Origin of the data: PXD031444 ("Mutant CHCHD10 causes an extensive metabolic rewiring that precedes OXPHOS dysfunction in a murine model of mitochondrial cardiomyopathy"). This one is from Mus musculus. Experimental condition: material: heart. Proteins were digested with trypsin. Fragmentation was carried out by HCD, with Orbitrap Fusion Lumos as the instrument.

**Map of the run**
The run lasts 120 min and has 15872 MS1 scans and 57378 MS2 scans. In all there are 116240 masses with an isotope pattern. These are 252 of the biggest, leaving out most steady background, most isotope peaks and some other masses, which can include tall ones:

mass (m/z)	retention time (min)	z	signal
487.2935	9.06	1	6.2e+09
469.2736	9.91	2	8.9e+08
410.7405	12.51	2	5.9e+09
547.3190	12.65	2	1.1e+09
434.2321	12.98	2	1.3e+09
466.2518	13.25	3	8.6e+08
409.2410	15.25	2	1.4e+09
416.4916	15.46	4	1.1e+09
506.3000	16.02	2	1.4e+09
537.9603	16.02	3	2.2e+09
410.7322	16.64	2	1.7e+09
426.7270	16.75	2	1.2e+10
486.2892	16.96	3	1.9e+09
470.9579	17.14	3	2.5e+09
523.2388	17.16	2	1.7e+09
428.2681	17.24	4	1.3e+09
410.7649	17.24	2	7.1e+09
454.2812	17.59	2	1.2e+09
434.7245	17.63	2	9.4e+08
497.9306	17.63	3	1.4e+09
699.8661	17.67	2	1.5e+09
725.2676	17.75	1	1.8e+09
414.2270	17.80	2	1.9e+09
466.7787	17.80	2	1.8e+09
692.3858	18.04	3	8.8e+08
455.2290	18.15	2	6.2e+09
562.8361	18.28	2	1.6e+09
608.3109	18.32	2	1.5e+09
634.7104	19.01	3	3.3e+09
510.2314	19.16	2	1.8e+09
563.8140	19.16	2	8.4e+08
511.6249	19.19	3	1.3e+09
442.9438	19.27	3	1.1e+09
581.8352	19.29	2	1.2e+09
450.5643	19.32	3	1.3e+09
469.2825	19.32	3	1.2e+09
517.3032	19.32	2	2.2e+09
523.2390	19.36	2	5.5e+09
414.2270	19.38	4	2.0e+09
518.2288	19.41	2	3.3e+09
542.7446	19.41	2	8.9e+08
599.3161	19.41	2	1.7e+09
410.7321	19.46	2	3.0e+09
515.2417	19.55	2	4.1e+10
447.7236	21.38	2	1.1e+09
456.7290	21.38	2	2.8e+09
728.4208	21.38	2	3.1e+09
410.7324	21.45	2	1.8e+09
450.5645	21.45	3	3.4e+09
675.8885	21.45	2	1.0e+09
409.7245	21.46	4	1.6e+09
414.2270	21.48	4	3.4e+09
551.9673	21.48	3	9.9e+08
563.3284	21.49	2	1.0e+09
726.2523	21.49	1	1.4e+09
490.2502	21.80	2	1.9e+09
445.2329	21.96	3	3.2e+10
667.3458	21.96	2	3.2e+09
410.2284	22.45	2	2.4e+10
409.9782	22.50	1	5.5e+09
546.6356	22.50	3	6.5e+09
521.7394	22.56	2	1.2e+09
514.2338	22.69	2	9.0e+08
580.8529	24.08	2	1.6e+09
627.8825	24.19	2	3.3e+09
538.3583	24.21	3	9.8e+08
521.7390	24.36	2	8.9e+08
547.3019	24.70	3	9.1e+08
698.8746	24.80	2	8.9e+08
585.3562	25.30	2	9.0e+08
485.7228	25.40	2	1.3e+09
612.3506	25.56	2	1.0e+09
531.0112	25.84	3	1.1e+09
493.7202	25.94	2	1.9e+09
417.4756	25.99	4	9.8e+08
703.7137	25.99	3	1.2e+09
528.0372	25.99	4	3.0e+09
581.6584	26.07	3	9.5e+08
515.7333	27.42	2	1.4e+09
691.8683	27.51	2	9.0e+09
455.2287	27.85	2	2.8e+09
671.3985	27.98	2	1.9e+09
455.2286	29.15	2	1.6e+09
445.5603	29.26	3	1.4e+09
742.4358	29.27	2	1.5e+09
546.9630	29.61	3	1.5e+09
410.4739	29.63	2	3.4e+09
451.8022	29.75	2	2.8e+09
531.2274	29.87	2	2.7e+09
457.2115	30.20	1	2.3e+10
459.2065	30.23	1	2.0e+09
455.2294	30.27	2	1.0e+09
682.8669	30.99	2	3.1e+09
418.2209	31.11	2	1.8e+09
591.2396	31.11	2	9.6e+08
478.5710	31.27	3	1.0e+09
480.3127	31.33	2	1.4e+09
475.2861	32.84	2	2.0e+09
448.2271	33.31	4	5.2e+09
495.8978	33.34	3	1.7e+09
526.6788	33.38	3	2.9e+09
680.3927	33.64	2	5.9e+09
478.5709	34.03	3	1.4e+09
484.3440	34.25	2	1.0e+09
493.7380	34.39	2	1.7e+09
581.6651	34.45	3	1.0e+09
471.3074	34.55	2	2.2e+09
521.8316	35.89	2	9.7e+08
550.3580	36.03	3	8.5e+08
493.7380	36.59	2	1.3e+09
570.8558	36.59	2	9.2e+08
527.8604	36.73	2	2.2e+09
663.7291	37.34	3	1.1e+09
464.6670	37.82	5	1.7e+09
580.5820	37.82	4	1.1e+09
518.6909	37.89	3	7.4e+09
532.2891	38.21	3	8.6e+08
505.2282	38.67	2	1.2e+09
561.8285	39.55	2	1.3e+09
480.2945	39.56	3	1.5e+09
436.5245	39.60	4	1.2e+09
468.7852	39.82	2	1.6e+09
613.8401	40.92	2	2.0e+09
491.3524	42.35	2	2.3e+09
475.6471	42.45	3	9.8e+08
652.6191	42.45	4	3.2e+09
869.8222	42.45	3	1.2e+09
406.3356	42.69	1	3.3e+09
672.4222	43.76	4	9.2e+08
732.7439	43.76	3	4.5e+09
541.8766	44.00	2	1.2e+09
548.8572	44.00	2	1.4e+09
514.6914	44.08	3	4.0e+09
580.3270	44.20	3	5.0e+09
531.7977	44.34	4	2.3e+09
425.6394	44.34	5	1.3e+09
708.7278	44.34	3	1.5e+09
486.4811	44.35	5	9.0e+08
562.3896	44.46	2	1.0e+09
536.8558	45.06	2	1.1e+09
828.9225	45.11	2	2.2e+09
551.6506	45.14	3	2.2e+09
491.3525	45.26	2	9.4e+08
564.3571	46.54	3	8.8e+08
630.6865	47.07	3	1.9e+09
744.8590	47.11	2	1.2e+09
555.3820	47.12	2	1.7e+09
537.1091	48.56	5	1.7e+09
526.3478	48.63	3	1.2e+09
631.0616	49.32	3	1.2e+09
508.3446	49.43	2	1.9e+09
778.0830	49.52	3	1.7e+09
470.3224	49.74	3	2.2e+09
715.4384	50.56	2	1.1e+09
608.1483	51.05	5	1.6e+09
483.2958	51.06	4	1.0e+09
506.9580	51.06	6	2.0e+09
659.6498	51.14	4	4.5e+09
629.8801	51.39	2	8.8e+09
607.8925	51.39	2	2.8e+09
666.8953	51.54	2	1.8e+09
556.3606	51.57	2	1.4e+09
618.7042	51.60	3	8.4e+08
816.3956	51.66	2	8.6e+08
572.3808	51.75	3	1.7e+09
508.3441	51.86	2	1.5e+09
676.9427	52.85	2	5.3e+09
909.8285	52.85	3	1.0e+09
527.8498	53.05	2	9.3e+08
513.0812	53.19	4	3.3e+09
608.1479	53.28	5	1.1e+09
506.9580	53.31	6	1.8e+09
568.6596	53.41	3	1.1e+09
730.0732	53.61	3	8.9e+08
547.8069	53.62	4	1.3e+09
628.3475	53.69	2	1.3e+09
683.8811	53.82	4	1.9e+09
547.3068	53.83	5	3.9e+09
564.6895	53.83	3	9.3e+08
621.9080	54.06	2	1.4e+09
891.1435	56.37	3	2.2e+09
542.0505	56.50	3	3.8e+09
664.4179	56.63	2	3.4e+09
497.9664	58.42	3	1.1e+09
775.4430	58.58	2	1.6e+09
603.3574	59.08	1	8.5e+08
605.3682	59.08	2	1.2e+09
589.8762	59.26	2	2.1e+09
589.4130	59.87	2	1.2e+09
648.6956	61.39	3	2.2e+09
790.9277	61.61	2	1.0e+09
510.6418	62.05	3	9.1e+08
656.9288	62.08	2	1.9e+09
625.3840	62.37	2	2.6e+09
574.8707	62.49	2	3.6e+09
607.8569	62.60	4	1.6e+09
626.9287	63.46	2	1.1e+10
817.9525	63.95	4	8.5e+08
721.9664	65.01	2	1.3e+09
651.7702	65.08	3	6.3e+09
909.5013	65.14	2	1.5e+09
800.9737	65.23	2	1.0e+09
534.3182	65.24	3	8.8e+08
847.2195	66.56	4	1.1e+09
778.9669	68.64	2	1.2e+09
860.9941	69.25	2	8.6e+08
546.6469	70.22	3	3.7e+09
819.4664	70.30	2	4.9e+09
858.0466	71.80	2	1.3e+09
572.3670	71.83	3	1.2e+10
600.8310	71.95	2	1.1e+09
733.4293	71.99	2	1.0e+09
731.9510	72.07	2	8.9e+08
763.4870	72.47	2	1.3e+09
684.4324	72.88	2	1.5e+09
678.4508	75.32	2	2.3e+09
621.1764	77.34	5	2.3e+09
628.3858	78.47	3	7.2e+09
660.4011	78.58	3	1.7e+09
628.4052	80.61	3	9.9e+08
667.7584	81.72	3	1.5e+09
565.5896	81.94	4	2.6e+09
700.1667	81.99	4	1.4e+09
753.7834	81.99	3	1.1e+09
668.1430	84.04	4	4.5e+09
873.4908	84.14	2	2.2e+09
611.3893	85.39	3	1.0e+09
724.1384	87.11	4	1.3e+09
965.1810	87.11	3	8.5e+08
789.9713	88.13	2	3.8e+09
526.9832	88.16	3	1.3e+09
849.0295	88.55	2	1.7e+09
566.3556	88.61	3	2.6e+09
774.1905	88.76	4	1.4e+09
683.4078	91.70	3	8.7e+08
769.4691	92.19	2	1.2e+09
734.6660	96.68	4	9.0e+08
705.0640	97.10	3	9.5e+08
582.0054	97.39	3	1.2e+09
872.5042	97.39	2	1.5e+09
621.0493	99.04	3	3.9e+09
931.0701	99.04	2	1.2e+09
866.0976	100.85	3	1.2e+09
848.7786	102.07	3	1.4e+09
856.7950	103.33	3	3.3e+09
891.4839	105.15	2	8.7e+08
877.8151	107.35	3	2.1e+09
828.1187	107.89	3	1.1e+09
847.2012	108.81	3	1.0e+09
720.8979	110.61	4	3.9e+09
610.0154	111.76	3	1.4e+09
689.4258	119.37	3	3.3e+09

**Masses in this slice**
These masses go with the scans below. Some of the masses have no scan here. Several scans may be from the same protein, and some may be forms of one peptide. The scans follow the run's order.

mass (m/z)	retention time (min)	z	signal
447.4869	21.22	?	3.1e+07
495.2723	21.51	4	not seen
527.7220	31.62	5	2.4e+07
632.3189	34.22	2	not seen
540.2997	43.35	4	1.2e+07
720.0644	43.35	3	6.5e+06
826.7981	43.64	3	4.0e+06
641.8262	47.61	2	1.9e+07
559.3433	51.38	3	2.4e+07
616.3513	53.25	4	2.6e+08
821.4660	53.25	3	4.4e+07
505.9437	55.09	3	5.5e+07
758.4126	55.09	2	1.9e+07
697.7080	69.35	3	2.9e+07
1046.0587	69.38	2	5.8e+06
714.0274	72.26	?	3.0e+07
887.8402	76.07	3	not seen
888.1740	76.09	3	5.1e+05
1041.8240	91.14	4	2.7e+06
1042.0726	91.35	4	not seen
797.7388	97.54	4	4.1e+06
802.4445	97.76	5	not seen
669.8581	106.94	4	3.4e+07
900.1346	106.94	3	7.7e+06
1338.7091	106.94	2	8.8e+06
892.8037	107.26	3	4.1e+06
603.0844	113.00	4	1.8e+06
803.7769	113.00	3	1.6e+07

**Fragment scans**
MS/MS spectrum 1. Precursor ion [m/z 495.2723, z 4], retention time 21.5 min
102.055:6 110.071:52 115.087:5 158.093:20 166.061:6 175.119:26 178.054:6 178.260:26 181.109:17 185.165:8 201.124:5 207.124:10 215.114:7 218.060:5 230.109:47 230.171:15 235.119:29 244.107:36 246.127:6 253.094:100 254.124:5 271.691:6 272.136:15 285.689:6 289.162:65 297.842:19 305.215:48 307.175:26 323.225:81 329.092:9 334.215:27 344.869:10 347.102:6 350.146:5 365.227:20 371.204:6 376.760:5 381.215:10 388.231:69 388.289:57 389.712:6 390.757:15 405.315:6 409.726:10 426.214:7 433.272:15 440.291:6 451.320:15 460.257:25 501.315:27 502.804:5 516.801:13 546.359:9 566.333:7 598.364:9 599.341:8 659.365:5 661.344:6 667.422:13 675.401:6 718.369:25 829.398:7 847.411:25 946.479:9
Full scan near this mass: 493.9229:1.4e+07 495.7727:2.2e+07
Candidate: HDPHK[+304.2071]LVEGC[+57.0215]LVGGR
Est. probability: 0.99
Competing matches: -
Protein: NADH dehydrogenase [ubiquinone] flavoprotein 1, mitochondrial (Ndufv1, Q91YT0)
Peak assignments:
* 102.055 = E immonium
* 110.071 = H immonium
* 158.093 = y1-NH3
* 175.119 = y1
* 207.124 = internal-PH-CO
* 215.114 = y2-NH3
* 218.060 = internal-GC[+57.0215]
* 235.119 = internal-PH
* 244.107 = b4++
* 253.094 = b2
* 272.136 = y3-NH3
* 289.162 = y3
* 305.215 = tag ion
* 307.175 = b5+++
* 329.092 = internal-EGC[+57.0215]-H2O
* 344.869 = b6+++
* 347.102 = internal-EGC[+57.0215]
* 350.146 = b3
* 371.204 = y4-NH3
* 388.231 = y4
* 460.257 = b5++
* 501.315 = y5
* 516.801 = b6++
* 566.333 = b7++
* 659.365 = b9++
* 661.344 = y6
* 667.422 = internal-PHK[+304.2071]
* 718.369 = y7
* 829.398 = y8-H2O
* 847.411 = y8
* 946.479 = y9

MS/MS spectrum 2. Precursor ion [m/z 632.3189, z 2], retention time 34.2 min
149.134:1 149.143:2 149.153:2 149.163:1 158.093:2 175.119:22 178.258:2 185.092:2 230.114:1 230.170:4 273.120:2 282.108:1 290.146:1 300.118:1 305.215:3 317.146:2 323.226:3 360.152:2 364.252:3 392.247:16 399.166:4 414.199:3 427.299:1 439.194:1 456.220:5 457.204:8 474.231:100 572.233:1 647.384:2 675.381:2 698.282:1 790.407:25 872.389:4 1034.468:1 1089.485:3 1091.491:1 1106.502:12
Candidate: [+304.2071]-SPWDPSDR
Est. probability: 0.99
Competing matches: -
Protein: Natriuretic peptides A (Nppa, P05125)
Peak assignments:
* 158.093 = y1-NH3
* 175.119 = y1
* 185.092 = internal-PS
* 273.120 = y2-NH3
* 282.108 = internal-DPS-H2O
* 290.146 = y2
* 300.118 = internal-DPS
* 305.215 = tag ion
* 360.152 = y3-NH3
* 364.252 = a1
* 392.247 = b1
* 399.166 = internal-PWD
* 456.220 = y4-H2O
* 457.204 = y4-NH3
* 474.231 = y4
* 572.233 = y5-NH3
* 647.384 = a3
* 675.381 = b3
* 698.282 = internal-PWDPSD
* 790.407 = b4
* 872.389 = y7

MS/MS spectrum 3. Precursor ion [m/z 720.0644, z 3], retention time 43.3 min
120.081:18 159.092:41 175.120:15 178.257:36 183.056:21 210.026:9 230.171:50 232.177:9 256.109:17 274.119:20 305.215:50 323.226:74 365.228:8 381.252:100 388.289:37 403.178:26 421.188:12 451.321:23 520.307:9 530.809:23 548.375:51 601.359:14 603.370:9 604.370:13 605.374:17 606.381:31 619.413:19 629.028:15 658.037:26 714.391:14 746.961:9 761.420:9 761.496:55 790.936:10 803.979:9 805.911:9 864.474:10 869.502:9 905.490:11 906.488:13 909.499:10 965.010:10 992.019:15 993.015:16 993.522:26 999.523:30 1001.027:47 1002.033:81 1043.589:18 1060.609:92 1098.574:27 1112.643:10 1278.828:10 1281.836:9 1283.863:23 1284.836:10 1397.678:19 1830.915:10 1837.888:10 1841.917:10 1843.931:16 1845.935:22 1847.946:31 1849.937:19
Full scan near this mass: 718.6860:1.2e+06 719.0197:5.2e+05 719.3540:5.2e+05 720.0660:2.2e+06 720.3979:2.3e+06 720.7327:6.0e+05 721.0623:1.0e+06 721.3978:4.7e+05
Candidate: WSFMNK[+304.2071]PSDGRPK[+304.2071]
Est. probability: 0.99
Competing matches: -
Protein: NADH dehydrogenase [ubiquinone] flavoprotein 1, mitochondrial (Ndufv1, Q91YT0)
Peak assignments:
* 120.081 = F immonium
* 159.092 = W immonium
* 256.109 = b2-H2O
* 274.119 = b2
* 305.215 = tag ion
* 381.252 = y4++
* 403.178 = b3-H2O
* 421.188 = b3
* 451.321 = y1
* 530.809 = y7++
* 548.375 = y2
* 629.028 = y11+++
* 658.037 = y12+++
* 714.391 = p-NH3+++
* 746.961 = y8++
* 761.496 = y4
* 803.979 = y9++
* 805.911 = b11++
* 869.502 = y10++
* 1043.589 = y7-NH3
* 1060.609 = y7
* 1098.574 = b6
* 1397.678 = b9

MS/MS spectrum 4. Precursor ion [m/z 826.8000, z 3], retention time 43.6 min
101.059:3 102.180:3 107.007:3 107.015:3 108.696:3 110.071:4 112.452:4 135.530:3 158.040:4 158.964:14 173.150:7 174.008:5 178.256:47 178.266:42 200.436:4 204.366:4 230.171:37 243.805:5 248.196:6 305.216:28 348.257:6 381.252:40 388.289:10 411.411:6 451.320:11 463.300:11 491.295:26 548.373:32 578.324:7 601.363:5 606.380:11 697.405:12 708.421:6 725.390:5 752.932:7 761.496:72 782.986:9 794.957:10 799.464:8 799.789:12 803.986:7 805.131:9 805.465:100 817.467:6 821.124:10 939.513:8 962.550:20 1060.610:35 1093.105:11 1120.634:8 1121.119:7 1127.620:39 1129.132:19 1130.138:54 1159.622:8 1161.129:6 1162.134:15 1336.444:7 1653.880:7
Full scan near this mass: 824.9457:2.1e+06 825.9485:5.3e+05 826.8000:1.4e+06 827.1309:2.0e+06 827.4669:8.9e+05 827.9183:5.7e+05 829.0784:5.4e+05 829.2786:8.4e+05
Relative to scan 3, the neutral mass is about 320.21 Da heavier. Recurring here: that scan's y1, y2, y4, y4++, y7 and y9++.
Candidate: [+304.2071]-WSFM[+15.9949]NK[+304.2071]PSDGRPK[+304.2071]
Est. probability: 0.99
Competing matches: -
Protein: NADH dehydrogenase [ubiquinone] flavoprotein 1, mitochondrial (Ndufv1, Q91YT0)
Peak assignments:
* 305.216 = tag ion
* 381.252 = y4++
* 451.320 = y1
* 463.300 = a1
* 491.295 = b1
* 548.373 = y2
* 578.324 = b2
* 697.405 = a3
* 725.390 = b3
* 761.496 = y4
* 803.986 = y9++
* 805.465 = p-CH4SO+++
* 821.124 = p-NH3+++
* 1060.610 = y7
* 1653.880 = b9-CH4SO

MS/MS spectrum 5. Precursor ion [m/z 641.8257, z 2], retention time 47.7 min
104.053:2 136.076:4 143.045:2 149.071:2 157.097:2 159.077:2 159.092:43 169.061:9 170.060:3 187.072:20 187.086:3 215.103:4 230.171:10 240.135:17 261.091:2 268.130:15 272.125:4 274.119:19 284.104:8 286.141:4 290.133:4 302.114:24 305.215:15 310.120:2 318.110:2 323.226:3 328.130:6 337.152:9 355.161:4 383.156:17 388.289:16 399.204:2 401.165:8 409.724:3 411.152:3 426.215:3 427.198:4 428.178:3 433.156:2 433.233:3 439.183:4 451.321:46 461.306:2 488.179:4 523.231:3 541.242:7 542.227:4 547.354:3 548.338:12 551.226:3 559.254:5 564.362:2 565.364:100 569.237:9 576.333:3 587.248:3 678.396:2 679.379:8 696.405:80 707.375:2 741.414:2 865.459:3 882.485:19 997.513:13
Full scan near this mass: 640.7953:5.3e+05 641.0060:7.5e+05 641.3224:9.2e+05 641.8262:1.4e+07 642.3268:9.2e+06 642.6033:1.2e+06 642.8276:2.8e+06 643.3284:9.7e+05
Candidate: EGVDWMNK[+304.2071]
Est. probability: 0.99
Competing matches: -
Protein: NADH dehydrogenase [ubiquinone] flavoprotein 1, mitochondrial (Ndufv1, Q91YT0)
Peak assignments:
* 104.053 = M immonium
* 157.097 = internal-GV
* 159.077 = a2
* 159.092 = W immonium
* 169.061 = b2-H2O
* 187.072 = b2
* 215.103 = internal-VD
* 268.130 = b3-H2O
* 272.125 = internal-GVD
* 274.119 = internal-DW-CO
* 286.141 = b3
* 302.114 = internal-DW
* 305.215 = tag ion
* 383.156 = b4-H2O
* 401.165 = b4
* 433.156 = internal-DWM
* 433.233 = y4-NH3++
* 451.321 = y1
* 547.354 = y2-H2O
* 548.338 = y2-NH3
* 559.254 = a5
* 565.364 = y2
* 569.237 = b5-H2O
* 587.248 = b5
* 678.396 = y3-H2O
* 679.379 = y3-NH3
* 696.405 = y3
* 865.459 = y4-NH3
* 882.485 = y4
* 997.513 = y5

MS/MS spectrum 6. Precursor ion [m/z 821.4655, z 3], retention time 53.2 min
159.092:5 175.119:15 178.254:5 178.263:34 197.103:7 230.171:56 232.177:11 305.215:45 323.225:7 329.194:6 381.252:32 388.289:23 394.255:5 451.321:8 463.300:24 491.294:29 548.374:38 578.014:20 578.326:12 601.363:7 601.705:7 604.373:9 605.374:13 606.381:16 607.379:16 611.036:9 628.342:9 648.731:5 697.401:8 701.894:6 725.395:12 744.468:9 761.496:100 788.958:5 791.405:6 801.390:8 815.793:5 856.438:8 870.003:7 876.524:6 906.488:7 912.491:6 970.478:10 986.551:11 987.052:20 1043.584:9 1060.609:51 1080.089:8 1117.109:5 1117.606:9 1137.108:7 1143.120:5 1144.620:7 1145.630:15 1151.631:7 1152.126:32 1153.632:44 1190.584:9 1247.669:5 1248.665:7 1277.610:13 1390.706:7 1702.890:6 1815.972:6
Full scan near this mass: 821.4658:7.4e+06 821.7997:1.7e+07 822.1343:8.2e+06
Compared with scan 3, this peptide measures about 304.20 Da heavier. Shared peaks include that scan's y1, y2, y4, y4++ and y7. Shifted by that mass: scan 3's b2 to 578.326, b3 to 725.395.
Candidate: [+304.2071]-WSFMNK[+304.2071]PSDGRPK[+304.2071]
Est. probability: 0.99
Competing matches: -
Protein: NADH dehydrogenase [ubiquinone] flavoprotein 1, mitochondrial (Ndufv1, Q91YT0)
Peak assignments:
* 159.092 = W immonium
* 305.215 = tag ion
* 381.252 = y4++
* 451.321 = y1
* 463.300 = a1
* 491.294 = b1
* 548.374 = y2
* 578.326 = b2
* 697.401 = a3
* 701.894 = b6++
* 725.395 = b3
* 744.468 = y4-NH3
* 761.496 = y4
* 815.793 = p-NH3+++
* 856.438 = b4
* 876.524 = y5
* 970.478 = b5
* 986.551 = y12++
* 987.052 = y12++ iso1
* 1043.584 = y7-NH3
* 1060.609 = y7

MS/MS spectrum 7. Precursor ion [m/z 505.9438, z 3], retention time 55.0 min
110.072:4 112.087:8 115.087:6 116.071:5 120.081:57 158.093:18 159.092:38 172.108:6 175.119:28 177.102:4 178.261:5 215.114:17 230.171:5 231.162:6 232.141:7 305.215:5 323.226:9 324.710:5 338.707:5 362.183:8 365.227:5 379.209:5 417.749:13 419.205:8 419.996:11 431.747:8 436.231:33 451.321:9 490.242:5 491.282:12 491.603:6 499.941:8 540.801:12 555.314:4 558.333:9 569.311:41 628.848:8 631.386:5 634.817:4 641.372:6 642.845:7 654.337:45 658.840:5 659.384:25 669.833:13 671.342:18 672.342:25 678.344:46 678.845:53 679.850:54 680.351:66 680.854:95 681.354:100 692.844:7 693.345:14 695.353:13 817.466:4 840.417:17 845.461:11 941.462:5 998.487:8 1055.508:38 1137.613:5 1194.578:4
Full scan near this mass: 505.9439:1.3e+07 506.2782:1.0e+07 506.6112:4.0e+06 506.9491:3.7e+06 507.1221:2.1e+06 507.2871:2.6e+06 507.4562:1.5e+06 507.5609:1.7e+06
Candidate: [+304.2071]-RGGTWFAGFGR
Est. probability: 0.99
Competing matches: -
Protein: NADH dehydrogenase [ubiquinone] flavoprotein 1, mitochondrial (Ndufv1, Q91YT0)
Peak assignments:
* 112.087 = R-NH3 immonium
* 120.081 = F immonium
* 158.093 = y1-NH3
* 159.092 = W immonium
* 175.119 = y1
* 215.114 = y2-NH3
* 231.162 = b1++
* 232.141 = y2
* 305.215 = tag ion
* 338.707 = b4++
* 362.183 = y3-NH3
* 379.209 = y3
* 419.205 = y4-NH3
* 431.747 = b5++
* 436.231 = y4
* 490.242 = y5-NH3
* 499.941 = p-H2O+++
* 540.801 = b7++
* 558.333 = b3-NH3
* 569.311 = b8++
* 642.845 = b9++
* 654.337 = y6
* 659.384 = b4-NH3
* 840.417 = y7
* 845.461 = b5-NH3
* 941.462 = y8
* 998.487 = y9
* 1055.508 = y10
* 1137.613 = b8

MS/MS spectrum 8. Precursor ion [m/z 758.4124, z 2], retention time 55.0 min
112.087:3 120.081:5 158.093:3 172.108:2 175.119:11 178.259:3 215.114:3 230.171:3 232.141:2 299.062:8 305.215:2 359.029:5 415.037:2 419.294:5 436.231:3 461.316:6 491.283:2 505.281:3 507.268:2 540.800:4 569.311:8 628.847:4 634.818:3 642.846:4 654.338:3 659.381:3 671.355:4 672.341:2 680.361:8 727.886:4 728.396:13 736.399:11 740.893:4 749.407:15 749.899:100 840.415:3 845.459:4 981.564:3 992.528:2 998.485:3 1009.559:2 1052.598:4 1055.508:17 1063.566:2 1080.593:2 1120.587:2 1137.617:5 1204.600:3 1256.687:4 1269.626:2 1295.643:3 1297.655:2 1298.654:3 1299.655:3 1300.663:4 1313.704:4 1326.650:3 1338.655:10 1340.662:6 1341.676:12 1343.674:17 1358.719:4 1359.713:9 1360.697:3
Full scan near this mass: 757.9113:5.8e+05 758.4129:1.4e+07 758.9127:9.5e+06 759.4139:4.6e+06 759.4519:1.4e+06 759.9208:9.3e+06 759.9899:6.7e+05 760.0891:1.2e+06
Same neutral mass as scan 7, in a different charge state and at about the same time. Shared peaks include that scan's b9++, y1, y2, y4, y6, y7, y9 and y10.
Candidate: [+304.2071]-RGGTWFAGFGR
Est. probability: 0.99
Competing matches: -
Protein: NADH dehydrogenase [ubiquinone] flavoprotein 1, mitochondrial (Ndufv1, Q91YT0)
Peak assignments:
* 112.087 = R-NH3 immonium
* 120.081 = F immonium
* 158.093 = y1-NH3
* 175.119 = y1
* 215.114 = y2-NH3
* 232.141 = y2
* 305.215 = tag ion
* 436.231 = y4
* 461.316 = b1
* 505.281 = b6++
* 507.268 = y5
* 540.800 = b7++
* 569.311 = b8++
* 642.846 = b9++
* 654.338 = y6
* 659.381 = b4-NH3
* 671.355 = b10++
* 749.407 = p-H2O++
* 749.899 = p-NH3++
* 840.415 = y7
* 845.459 = b5-NH3
* 981.564 = a6
* 992.528 = b6-NH3
* 998.485 = y9
* 1009.559 = b6
* 1052.598 = a7
* 1055.508 = y10
* 1063.566 = b7-NH3
* 1080.593 = b7
* 1120.587 = b8-NH3
* 1137.617 = b8

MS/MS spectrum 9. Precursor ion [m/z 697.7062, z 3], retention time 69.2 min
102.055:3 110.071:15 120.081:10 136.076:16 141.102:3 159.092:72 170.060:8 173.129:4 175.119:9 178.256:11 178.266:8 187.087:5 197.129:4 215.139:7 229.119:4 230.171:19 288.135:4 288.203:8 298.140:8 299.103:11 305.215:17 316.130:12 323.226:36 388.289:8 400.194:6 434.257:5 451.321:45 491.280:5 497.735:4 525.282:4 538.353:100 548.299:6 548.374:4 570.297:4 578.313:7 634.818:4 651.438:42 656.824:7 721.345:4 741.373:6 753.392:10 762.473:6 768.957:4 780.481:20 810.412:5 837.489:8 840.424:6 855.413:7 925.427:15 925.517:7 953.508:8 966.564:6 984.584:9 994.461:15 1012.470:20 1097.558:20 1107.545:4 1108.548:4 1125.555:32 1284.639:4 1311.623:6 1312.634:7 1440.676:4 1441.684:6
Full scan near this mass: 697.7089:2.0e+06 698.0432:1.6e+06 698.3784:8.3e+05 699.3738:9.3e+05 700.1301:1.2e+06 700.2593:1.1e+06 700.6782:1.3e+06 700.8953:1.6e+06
Candidate: GDARPAEIDSLWEISK[+304.2071]
Est. probability: 0.99
Competing matches: -
Protein: NADH dehydrogenase [ubiquinone] flavoprotein 1, mitochondrial (Ndufv1, Q91YT0)
Peak assignments:
* 102.055 = E immonium
* 159.092 = W immonium
* 229.119 = internal-ID
* 288.135 = internal-WE-CO
* 298.140 = internal-PAE
* 305.215 = tag ion
* 316.130 = internal-WE
* 400.194 = b4
* 451.321 = y1
* 497.735 = b10-H2O++
* 538.353 = y2
* 651.438 = y3
* 762.473 = y4-H2O
* 780.481 = y4
* 810.412 = b8
* 966.564 = y5
* 994.461 = b10-H2O
* 1012.470 = b10
* 1097.558 = a11
* 1107.545 = b11-H2O
* 1108.548 = b11-H2O iso1
* 1125.555 = b11
* 1440.676 = b13
* 1441.684 = b13 iso1

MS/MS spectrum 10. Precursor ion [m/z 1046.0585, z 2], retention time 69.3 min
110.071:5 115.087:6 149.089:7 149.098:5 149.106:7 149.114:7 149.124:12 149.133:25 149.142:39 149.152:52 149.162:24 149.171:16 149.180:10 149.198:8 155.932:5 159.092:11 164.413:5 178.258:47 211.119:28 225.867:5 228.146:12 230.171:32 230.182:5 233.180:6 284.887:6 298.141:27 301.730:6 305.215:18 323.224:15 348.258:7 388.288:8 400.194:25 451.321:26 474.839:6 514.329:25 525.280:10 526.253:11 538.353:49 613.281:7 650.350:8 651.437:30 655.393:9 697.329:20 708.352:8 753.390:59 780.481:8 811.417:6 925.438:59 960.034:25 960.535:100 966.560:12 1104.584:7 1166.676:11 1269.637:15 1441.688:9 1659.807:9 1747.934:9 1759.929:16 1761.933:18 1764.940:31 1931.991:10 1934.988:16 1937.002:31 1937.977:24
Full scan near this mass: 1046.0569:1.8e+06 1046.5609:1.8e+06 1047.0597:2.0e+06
The same neutral mass as scan 9, in a different charge state and at about the same time. Shared peaks include that scan's b4, y1, y2, y3, y4 and y5.
Candidate: GDARPAEIDSLWEISK[+304.2071]
Est. probability: 0.99
Competing matches: -
Protein: NADH dehydrogenase [ubiquinone] flavoprotein 1, mitochondrial (Ndufv1, Q91YT0)
Peak assignments:
* 159.092 = W immonium
* 298.141 = internal-PAE
* 305.215 = tag ion
* 400.194 = b4
* 451.321 = y1
* 526.253 = internal-PAEID
* 538.353 = y2
* 613.281 = internal-PAEIDS
* 651.437 = y3
* 697.329 = b7
* 780.481 = y4
* 925.438 = b9
* 960.034 = y14++
* 966.560 = y5
* 1166.676 = y7

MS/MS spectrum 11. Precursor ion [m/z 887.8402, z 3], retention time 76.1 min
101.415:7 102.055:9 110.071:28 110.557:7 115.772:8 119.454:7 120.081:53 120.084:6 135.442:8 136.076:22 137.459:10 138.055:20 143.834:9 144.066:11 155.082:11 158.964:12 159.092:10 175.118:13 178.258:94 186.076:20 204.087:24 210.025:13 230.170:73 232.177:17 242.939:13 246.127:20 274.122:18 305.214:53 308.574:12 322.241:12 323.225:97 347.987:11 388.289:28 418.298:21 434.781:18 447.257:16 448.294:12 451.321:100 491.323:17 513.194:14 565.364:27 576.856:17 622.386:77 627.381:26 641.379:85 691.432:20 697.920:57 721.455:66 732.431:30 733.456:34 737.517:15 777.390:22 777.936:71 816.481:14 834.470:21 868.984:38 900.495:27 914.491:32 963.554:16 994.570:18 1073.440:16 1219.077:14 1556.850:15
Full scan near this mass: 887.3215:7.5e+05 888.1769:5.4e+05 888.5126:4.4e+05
Candidate: [+304.2071]-K[+304.2071]MLGNEIC[+57.0215]LC[+57.0215]IVGNK[+304.2071]
Est. probability: 0.99
Competing matches: -
Protein: Ras-related protein Rab-21 (Rab21, P35282)
Peak assignments:
* 102.055 = E immonium
* 305.214 = tag ion
* 434.781 = b2++
* 451.321 = y1
* 491.323 = b3++
* 565.364 = y2
* 576.856 = b5++
* 622.386 = y3
* 641.379 = b6++
* 697.920 = b7++
* 721.455 = y4
* 737.517 = b1
* 777.936 = b8++
* 834.470 = b9++
* 914.491 = b10++
* 994.570 = y6

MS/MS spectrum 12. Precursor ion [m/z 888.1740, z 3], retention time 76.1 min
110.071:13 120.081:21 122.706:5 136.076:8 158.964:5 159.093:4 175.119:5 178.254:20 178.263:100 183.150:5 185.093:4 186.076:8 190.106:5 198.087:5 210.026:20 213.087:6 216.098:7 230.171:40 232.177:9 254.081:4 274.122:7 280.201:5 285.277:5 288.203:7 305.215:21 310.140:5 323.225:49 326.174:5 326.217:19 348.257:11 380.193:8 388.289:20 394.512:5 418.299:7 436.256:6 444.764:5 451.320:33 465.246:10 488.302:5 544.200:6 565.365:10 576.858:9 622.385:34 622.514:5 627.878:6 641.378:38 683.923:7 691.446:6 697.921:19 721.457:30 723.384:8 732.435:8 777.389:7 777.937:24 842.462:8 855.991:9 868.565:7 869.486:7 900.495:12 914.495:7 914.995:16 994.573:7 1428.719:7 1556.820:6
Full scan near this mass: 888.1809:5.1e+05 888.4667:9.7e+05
Candidate: [+304.2071]-K[+304.2071]MLGNEIC[+57.0215]LC[+57.0215]IVGNK[+304.2071] isolated at M+1
Est. probability: 0.99
Competing matches: -
Protein: Ras-related protein Rab-21 (Rab21, P35282)
Peak assignments:
* 305.215 = tag ion
* 451.320 = y1
* 565.365 = y2
* 576.858 = b5++
* 622.385 = y3
* 641.378 = b6++
* 697.921 = b7++
* 721.457 = y4
* 777.937 = b8++
* 868.565 = b2
* 914.495 = b10++
* 914.995 = b10++ iso1
* 994.573 = y6

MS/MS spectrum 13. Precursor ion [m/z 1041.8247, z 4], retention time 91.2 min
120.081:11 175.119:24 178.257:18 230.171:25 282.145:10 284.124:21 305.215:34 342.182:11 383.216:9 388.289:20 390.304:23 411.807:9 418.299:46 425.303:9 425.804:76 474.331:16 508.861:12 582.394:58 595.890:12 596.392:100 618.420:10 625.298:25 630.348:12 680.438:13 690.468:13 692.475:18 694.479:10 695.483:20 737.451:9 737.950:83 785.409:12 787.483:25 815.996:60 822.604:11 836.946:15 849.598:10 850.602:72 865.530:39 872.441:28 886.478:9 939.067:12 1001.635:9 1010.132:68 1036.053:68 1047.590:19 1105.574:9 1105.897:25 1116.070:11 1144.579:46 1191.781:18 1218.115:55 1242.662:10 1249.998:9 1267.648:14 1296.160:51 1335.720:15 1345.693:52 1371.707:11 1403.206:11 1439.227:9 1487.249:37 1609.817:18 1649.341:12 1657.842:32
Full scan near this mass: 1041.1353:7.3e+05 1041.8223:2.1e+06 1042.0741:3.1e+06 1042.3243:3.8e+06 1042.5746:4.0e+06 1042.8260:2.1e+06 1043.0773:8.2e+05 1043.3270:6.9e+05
Candidate: [+304.2071]-LK[+304.2071]PPFPADVGVFGC[+57.0215]PTTVANVETVAVSPTIC[+57.0215]RR
Est. probability: 0.99
Competing matches: -
Protein: NADH dehydrogenase [ubiquinone] flavoprotein 1, mitochondrial (Ndufv1, Q91YT0)
Peak assignments:
* 120.081 = F immonium
* 175.119 = y1
* 284.124 = internal-PAD
* 305.215 = tag ion
* 342.182 = internal-PPF
* 390.304 = a1
* 418.299 = b1
* 425.804 = b2++
* 474.331 = b3++
* 596.392 = b5++
* 625.298 = internal-PPFPAD
* 630.348 = y11++
* 680.438 = b7++
* 737.950 = b8++
* 785.409 = y6-NH3
* 787.483 = b9++
* 815.996 = b10++
* 822.604 = a2
* 836.946 = y15++
* 850.602 = b2
* 865.530 = b11++
* 872.441 = y7-NH3
* 886.478 = y16++
* 939.067 = b12++
* 1036.053 = y19++
* 1047.590 = b14++
* 1116.070 = y20++
* 1144.579 = y21++
* 1191.781 = b5
* 1218.115 = y22++
* 1242.662 = y11-NH3
* 1267.648 = y23++
* 1296.160 = y24++
* 1345.693 = y25++
* 1371.707 = y12-NH3
* 1403.206 = y26++
* 1487.249 = y28++
* 1657.842 = y31++

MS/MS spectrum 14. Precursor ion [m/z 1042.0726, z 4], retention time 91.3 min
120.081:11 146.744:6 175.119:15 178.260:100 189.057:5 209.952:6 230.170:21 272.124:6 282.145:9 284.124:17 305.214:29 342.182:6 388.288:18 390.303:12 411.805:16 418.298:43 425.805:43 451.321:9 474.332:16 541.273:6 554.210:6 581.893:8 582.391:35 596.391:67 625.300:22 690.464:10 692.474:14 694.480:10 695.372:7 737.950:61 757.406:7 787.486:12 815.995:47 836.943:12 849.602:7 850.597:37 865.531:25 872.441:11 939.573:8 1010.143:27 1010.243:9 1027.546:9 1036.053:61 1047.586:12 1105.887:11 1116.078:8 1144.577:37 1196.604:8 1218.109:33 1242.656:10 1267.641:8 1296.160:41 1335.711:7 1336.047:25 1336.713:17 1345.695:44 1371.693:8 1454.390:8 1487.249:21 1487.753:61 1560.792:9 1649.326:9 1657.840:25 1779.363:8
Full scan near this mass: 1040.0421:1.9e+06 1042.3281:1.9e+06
Candidate: [+304.2071]-LK[+304.2071]PPFPADVGVFGC[+57.0215]PTTVANVETVAVSPTIC[+57.0215]RR isolated at M+1
Est. probability: 0.90
Competing matches: -
Protein: NADH dehydrogenase [ubiquinone] flavoprotein 1, mitochondrial (Ndufv1, Q91YT0)
Peak assignments:
* 120.081 = F immonium
* 175.119 = y1
* 272.124 = internal-DVG
* 284.124 = internal-PAD
* 305.214 = tag ion
* 342.182 = internal-PPF
* 390.303 = a1
* 418.298 = b1
* 425.805 = b2++
* 474.332 = b3++
* 596.391 = b5++
* 625.300 = internal-PPFPAD
* 737.950 = b8++
* 787.486 = b9++
* 815.995 = b10++
* 836.943 = y15++
* 850.597 = b2
* 865.531 = b11++
* 872.441 = y7-NH3
* 1027.546 = y19-NH3++
* 1036.053 = y19++
* 1047.586 = b14++
* 1116.078 = y20++
* 1144.577 = y21++
* 1218.109 = y22++
* 1242.656 = y11-NH3
* 1267.641 = y23++
* 1296.160 = y24++
* 1345.695 = y25++
* 1371.693 = y12-NH3
* 1487.249 = y28++
* 1487.753 = y28++ iso1
* 1560.792 = y29++
* 1649.326 = y31-NH3++
* 1657.840 = y31++

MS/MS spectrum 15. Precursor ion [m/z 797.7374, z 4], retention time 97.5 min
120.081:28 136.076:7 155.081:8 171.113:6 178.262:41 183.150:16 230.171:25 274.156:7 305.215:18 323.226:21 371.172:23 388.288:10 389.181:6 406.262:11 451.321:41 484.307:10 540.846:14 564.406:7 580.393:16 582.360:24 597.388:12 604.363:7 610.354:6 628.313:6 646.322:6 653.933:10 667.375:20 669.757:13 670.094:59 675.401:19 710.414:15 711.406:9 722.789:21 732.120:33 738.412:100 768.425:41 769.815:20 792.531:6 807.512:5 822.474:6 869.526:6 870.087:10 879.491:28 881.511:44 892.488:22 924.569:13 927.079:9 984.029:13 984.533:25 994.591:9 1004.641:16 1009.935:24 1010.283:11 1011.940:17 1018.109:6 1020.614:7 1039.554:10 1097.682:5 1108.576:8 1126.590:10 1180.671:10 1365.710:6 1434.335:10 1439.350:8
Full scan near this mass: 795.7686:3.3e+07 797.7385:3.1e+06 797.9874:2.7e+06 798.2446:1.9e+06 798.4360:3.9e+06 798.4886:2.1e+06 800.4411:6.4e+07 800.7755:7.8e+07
Candidate: [+304.2071]-TK[+304.2071]EILLK[+304.2071]GPDWILGEMK[+304.2071]
Est. probability: 0.99
Competing matches: -
Protein: NADH dehydrogenase [ubiquinone] flavoprotein 1, mitochondrial (Ndufv1, Q91YT0)
Peak assignments:
* 305.215 = tag ion
* 406.262 = b1
* 451.321 = y1
* 484.307 = b3++
* 540.846 = b4++
* 580.393 = b7+++
* 582.360 = y2
* 597.388 = b5++
* 653.933 = b6++
* 670.094 = b10+++
* 711.406 = y3
* 732.120 = b11+++
* 768.425 = y4
* 769.815 = b12+++
* 807.512 = b13+++
* 869.526 = b15+++
* 870.087 = b7++
* 881.511 = y5
* 994.591 = y6
* 1004.641 = b10++
* 1097.682 = b11++
* 1180.671 = y7

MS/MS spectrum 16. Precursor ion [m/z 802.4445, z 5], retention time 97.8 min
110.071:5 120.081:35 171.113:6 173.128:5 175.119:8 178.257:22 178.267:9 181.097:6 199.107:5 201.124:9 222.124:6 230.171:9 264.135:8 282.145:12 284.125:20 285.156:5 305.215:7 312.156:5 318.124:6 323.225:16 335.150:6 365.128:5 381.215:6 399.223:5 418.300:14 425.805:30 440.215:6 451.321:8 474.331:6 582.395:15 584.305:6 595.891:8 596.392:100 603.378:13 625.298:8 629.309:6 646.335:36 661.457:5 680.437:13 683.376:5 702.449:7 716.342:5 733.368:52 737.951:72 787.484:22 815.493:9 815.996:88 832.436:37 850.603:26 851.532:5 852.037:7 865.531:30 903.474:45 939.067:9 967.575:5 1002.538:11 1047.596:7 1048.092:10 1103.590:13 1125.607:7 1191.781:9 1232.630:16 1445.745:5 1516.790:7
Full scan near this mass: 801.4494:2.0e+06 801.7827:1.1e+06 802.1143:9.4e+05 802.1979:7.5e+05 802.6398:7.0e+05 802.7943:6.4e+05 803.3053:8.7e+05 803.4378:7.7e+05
Compared with scan 13, the neutral mass is about 156.08 Da lighter. Shared peaks include that scan's b7++, b8++, b9++, b10++, b11++, b12++, b14++ and y1.
Candidate: [+304.2071]-LK[+304.2071]PPFPADVGVFGC[+57.0215]PTTVANVETVAVSPTIC[+57.0215]R
Est. probability: 0.90
Competing matches: -
Protein: NADH dehydrogenase [ubiquinone] flavoprotein 1, mitochondrial (Ndufv1, Q91YT0)
Peak assignments:
* 120.081 = F immonium
* 171.113 = internal-VA
* 173.128 = internal-TV-CO
* 175.119 = y1
* 181.097 = internal-PT-H2O
* 199.107 = internal-PT
* 201.124 = internal-TV
* 284.125 = internal-PAD
* 285.156 = internal-VAN
* 305.215 = tag ion
* 318.124 = y2-NH3
* 335.150 = y2
* 365.128 = internal-FGC[+57.0215]
* 399.223 = internal-PTTV
* 418.300 = b1
* 425.805 = b2++
* 440.215 = internal-PADVG
* 474.331 = b3++
* 584.305 = internal-PTTVAN
* 596.392 = b5++
* 625.298 = internal-PPFPAD
* 629.309 = y5-NH3
* 646.335 = y5
* 680.437 = b7++
* 716.342 = y6-NH3
* 733.368 = y6
* 737.951 = b8++
* 787.484 = b9++
* 815.996 = b10++
* 832.436 = y7
* 850.603 = b2
* 865.531 = b11++
* 903.474 = y8
* 939.067 = b12++
* 967.575 = b13++
* 1002.538 = y9
* 1047.596 = b14++
* 1048.092 = b14++ iso1
* 1103.590 = y10
* 1191.781 = b5
* 1232.630 = y11
* 1445.745 = y13
* 1516.790 = y14

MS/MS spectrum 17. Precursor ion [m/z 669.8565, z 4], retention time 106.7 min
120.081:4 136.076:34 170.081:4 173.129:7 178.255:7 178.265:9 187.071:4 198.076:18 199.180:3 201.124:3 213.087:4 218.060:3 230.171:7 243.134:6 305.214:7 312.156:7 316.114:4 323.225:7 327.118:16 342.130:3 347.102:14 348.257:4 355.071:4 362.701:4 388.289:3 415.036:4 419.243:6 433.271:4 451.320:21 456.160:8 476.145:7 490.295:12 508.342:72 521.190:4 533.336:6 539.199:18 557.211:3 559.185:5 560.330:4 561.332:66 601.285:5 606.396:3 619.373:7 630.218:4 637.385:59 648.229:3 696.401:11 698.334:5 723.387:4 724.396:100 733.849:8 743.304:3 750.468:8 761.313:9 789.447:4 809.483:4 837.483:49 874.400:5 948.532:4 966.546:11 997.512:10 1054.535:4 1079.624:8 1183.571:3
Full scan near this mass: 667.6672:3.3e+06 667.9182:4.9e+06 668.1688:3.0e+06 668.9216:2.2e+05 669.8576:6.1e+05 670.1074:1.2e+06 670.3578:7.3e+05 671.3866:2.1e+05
Candidate: [+304.2071]-GAGAYIC[+57.0215]GEETALIESIEGK[+304.2071]
Est. probability: 0.99
Competing matches: -
Protein: NADH dehydrogenase [ubiquinone] flavoprotein 1, mitochondrial (Ndufv1, Q91YT0)
Peak assignments:
* 136.076 = Y immonium
* 173.129 = internal-SI-CO
* 187.071 = internal-GE
* 201.124 = internal-SI
* 218.060 = internal-C[+57.0215]G
* 243.134 = internal-IE
* 305.214 = tag ion
* 316.114 = internal-GEE
* 347.102 = internal-C[+57.0215]GE
* 433.271 = b2
* 451.320 = y1
* 476.145 = internal-C[+57.0215]GEE
* 490.295 = b3
* 508.342 = y2
* 533.336 = a4
* 561.332 = b4
* 619.373 = y3-H2O
* 637.385 = y3
* 696.401 = a5
* 724.396 = b5
* 750.468 = y4
* 809.483 = a6
* 837.483 = b6
* 948.532 = y6-H2O
* 966.546 = y6
* 997.512 = b7
* 1054.535 = b8
* 1079.624 = y7
* 1183.571 = b9

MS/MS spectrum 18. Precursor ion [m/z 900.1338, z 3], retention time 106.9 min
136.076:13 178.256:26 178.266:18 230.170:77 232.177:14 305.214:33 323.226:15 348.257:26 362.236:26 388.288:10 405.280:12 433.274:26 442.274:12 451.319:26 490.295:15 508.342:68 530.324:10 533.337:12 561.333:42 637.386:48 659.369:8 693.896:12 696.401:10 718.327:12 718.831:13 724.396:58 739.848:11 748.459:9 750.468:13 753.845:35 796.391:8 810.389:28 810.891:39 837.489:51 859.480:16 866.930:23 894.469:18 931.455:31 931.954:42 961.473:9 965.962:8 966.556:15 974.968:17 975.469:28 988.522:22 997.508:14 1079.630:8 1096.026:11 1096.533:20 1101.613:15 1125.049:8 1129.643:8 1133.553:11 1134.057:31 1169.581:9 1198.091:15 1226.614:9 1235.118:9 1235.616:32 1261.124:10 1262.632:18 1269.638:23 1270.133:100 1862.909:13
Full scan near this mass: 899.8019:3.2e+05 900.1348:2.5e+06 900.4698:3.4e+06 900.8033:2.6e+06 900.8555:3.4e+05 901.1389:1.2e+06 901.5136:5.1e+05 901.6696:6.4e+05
Candidate: no reliable match

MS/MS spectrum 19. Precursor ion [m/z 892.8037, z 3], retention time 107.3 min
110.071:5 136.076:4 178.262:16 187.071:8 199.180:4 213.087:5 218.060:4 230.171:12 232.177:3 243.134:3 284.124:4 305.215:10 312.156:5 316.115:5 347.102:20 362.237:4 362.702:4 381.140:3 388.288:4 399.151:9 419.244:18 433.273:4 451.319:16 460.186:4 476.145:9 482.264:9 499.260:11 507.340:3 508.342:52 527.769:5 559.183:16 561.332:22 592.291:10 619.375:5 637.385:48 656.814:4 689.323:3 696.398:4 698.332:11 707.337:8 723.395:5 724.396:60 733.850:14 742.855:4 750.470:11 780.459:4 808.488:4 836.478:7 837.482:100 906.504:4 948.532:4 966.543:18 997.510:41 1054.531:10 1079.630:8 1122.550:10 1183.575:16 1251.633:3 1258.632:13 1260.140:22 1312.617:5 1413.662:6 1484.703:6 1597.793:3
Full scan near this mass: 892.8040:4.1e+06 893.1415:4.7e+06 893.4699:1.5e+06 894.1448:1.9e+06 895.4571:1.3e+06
Same neutral mass as scan 17, in a different charge state. Recurring here: that scan's b8, b9, y1, y2, y3, y4, y6 and y7.
Candidate: [+304.2071]-GAGAYIC[+57.0215]GEETALIESIEGK[+304.2071]
Est. probability: 0.90
Competing matches: -
Protein: NADH dehydrogenase [ubiquinone] flavoprotein 1, mitochondrial (Ndufv1, Q91YT0)
Peak assignments:
* 136.076 = Y immonium
* 187.071 = internal-GE
* 218.060 = internal-C[+57.0215]G
* 243.134 = internal-IE
* 305.215 = tag ion
* 316.115 = internal-GEE
* 347.102 = internal-C[+57.0215]GE
* 362.237 = b1
* 433.273 = b2
* 451.319 = y1
* 460.186 = internal-IC[+57.0215]GE
* 476.145 = internal-C[+57.0215]GEE
* 508.342 = y2
* 561.332 = b4
* 619.375 = y3-H2O
* 637.385 = y3
* 696.398 = a5
* 724.396 = b5
* 750.470 = y4
* 837.482 = b6
* 948.532 = y6-H2O
* 966.543 = y6
* 997.510 = b7
* 1054.531 = b8
* 1079.630 = y7
* 1183.575 = b9
* 1312.617 = b10
* 1413.662 = b11
* 1484.703 = b12
* 1597.793 = b13

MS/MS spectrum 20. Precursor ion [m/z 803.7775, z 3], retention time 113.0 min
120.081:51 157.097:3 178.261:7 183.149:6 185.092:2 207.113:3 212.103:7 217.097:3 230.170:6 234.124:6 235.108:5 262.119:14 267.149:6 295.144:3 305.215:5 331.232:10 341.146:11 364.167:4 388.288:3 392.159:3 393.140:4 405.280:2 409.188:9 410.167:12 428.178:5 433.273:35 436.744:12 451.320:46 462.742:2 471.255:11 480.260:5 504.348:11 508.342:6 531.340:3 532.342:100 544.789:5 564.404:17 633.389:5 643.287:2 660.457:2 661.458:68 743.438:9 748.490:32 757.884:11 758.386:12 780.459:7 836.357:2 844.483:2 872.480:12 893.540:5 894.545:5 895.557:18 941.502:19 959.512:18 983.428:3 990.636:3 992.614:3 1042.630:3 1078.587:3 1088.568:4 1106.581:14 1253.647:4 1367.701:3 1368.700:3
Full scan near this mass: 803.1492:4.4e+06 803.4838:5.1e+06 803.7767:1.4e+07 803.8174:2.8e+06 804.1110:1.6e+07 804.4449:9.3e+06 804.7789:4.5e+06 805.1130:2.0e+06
Candidate: [+304.2071]-QVPNESFFNFFSPLK[+304.2071]
Est. probability: 0.99
Competing matches: -
Protein: Nucleosome assembly protein 1-like 4 (Nap1l4, Q78ZA7)
Peak assignments:
* 120.081 = F immonium
* 157.097 = internal-SP-CO
* 185.092 = internal-SP
* 207.113 = internal-SF-CO
* 212.103 = internal-PN
* 217.097 = internal-SF-H2O
* 234.124 = internal-FN-CO
* 235.108 = internal-SF
* 262.119 = internal-FN
* 267.149 = internal-FF-CO
* 295.144 = internal-FF
* 305.215 = tag ion
* 331.232 = y3++
* 341.146 = internal-PNE
* 405.280 = a1
* 409.188 = internal-FFN
* 428.178 = internal-PNES
* 433.273 = b1
* 451.320 = y1
* 504.348 = a2
* 532.342 = b2
* 564.404 = y2
* 661.458 = y3
* 743.438 = b4
* 748.490 = y4
* 844.483 = a5
* 872.480 = b5
* 895.557 = y5
* 941.502 = b6-H2O
* 959.512 = b6
* 1042.630 = y6
* 1078.587 = a7
* 1088.568 = b7-H2O
* 1106.581 = b7
* 1253.647 = b8
* 1367.701 = b9
* 1368.700 = b9 iso1
Likely also present: [+304.2071]-GISAFLVPMPTPGLTLGK[+304.2071] (3+), giving y2 508.342, b4 633.389, b5 780.459, b6 893.540, b7 992.614

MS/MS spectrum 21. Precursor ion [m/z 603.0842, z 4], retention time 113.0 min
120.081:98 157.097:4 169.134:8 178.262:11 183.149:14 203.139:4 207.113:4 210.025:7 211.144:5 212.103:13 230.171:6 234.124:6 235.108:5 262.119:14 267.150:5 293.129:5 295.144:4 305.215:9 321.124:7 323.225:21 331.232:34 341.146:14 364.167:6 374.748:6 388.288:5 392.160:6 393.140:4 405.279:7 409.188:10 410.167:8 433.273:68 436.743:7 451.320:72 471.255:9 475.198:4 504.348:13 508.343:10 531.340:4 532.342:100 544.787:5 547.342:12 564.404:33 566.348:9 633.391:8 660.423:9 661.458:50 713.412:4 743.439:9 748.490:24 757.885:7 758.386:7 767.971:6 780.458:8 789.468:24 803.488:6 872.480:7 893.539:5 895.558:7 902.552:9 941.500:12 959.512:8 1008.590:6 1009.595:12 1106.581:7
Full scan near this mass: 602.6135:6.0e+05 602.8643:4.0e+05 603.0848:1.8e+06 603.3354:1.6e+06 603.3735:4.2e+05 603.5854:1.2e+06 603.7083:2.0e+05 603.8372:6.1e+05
Same neutral mass as scan 20, at another charge and at about the same time. Recurring here: scan 20's b6, b7, y1, y2, y3, y3++, y4 and y5.
Candidate: [+304.2071]-QVPNESFFNFFSPLK[+304.2071]
Est. probability: 0.99
Competing matches: -
Protein: Nucleosome assembly protein 1-like 4 (Nap1l4, Q78ZA7)
Peak assignments:
* 120.081 = F immonium
* 183.149 = internal-PL-CO
* 207.113 = internal-SF-CO
* 211.144 = internal-PL
* 212.103 = internal-PN
* 234.124 = internal-FN-CO
* 235.108 = internal-SF
* 262.119 = internal-FN
* 267.150 = internal-FF-CO
* 295.144 = internal-FF
* 305.215 = tag ion
* 331.232 = y3++
* 341.146 = internal-PNE
* 374.748 = y4++
* 405.279 = a1
* 409.188 = internal-FFN
* 433.273 = b1
* 451.320 = y1
* 504.348 = a2
* 532.342 = b2
* 564.404 = y2
* 661.458 = y3
* 743.439 = b4
* 748.490 = y4
* 872.480 = b5
* 895.558 = y5
* 941.500 = b6-H2O
* 959.512 = b6
* 1106.581 = b7

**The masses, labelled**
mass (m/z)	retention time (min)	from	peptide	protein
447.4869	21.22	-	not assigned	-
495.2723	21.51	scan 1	HDPHK[+304.2071]LVEGC[+57.0215]LVGGR	Ndufv1
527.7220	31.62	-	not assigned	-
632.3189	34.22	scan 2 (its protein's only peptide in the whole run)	[+304.2071]-SPWDPSDR	Nppa (rests on one peptide)
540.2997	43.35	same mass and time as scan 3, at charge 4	WSFMNK[+304.2071]PSDGRPK[+304.2071]	Ndufv1
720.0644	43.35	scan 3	WSFMNK[+304.2071]PSDGRPK[+304.2071]	Ndufv1
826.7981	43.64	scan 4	[+304.2071]-WSFM[+15.9949]NK[+304.2071]PSDGRPK[+304.2071]	Ndufv1
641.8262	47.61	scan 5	EGVDWMNK[+304.2071]	Ndufv1
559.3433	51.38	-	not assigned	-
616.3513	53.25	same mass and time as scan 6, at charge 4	[+304.2071]-WSFMNK[+304.2071]PSDGRPK[+304.2071]	Ndufv1
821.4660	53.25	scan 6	[+304.2071]-WSFMNK[+304.2071]PSDGRPK[+304.2071]	Ndufv1
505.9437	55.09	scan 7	[+304.2071]-RGGTWFAGFGR	Ndufv1
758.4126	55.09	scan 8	[+304.2071]-RGGTWFAGFGR	Ndufv1
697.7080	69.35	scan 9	GDARPAEIDSLWEISK[+304.2071]	Ndufv1
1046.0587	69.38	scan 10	GDARPAEIDSLWEISK[+304.2071]	Ndufv1
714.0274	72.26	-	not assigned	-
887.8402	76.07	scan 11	[+304.2071]-K[+304.2071]MLGNEIC[+57.0215]LC[+57.0215]IVGNK[+304.2071]	Rab21
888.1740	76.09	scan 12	[+304.2071]-K[+304.2071]MLGNEIC[+57.0215]LC[+57.0215]IVGNK[+304.2071] isolated at M+1	Rab21
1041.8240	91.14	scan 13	[+304.2071]-LK[+304.2071]PPFPADVGVFGC[+57.0215]PTTVANVETVAVSPTIC[+57.0215]RR	Ndufv1
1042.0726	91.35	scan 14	[+304.2071]-LK[+304.2071]PPFPADVGVFGC[+57.0215]PTTVANVETVAVSPTIC[+57.0215]RR isolated at M+1	Ndufv1
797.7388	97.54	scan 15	[+304.2071]-TK[+304.2071]EILLK[+304.2071]GPDWILGEMK[+304.2071]	Ndufv1
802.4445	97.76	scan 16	[+304.2071]-LK[+304.2071]PPFPADVGVFGC[+57.0215]PTTVANVETVAVSPTIC[+57.0215]R	Ndufv1
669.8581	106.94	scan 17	[+304.2071]-GAGAYIC[+57.0215]GEETALIESIEGK[+304.2071]	Ndufv1
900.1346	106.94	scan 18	not assigned	-
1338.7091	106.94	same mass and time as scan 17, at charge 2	[+304.2071]-GAGAYIC[+57.0215]GEETALIESIEGK[+304.2071]	Ndufv1
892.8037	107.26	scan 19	[+304.2071]-GAGAYIC[+57.0215]GEETALIESIEGK[+304.2071]	Ndufv1
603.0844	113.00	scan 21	[+304.2071]-QVPNESFFNFFSPLK[+304.2071]	Nap1l4
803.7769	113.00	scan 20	[+304.2071]-QVPNESFFNFFSPLK[+304.2071]	Nap1l4

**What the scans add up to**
- Scans 1, 3, 4, 5, 6, 7, 8, 9, 10, 13, 14, 15, 16, 17 and 19: 9 peptides of NADH dehydrogenase [ubiquinone] flavoprotein 1, mitochondrial (Ndufv1, Q91YT0). These scans cover residues 65-81, 99-111, 133-147, 200-219, 225-267, 387-394 and 402-417 of its 464 residues.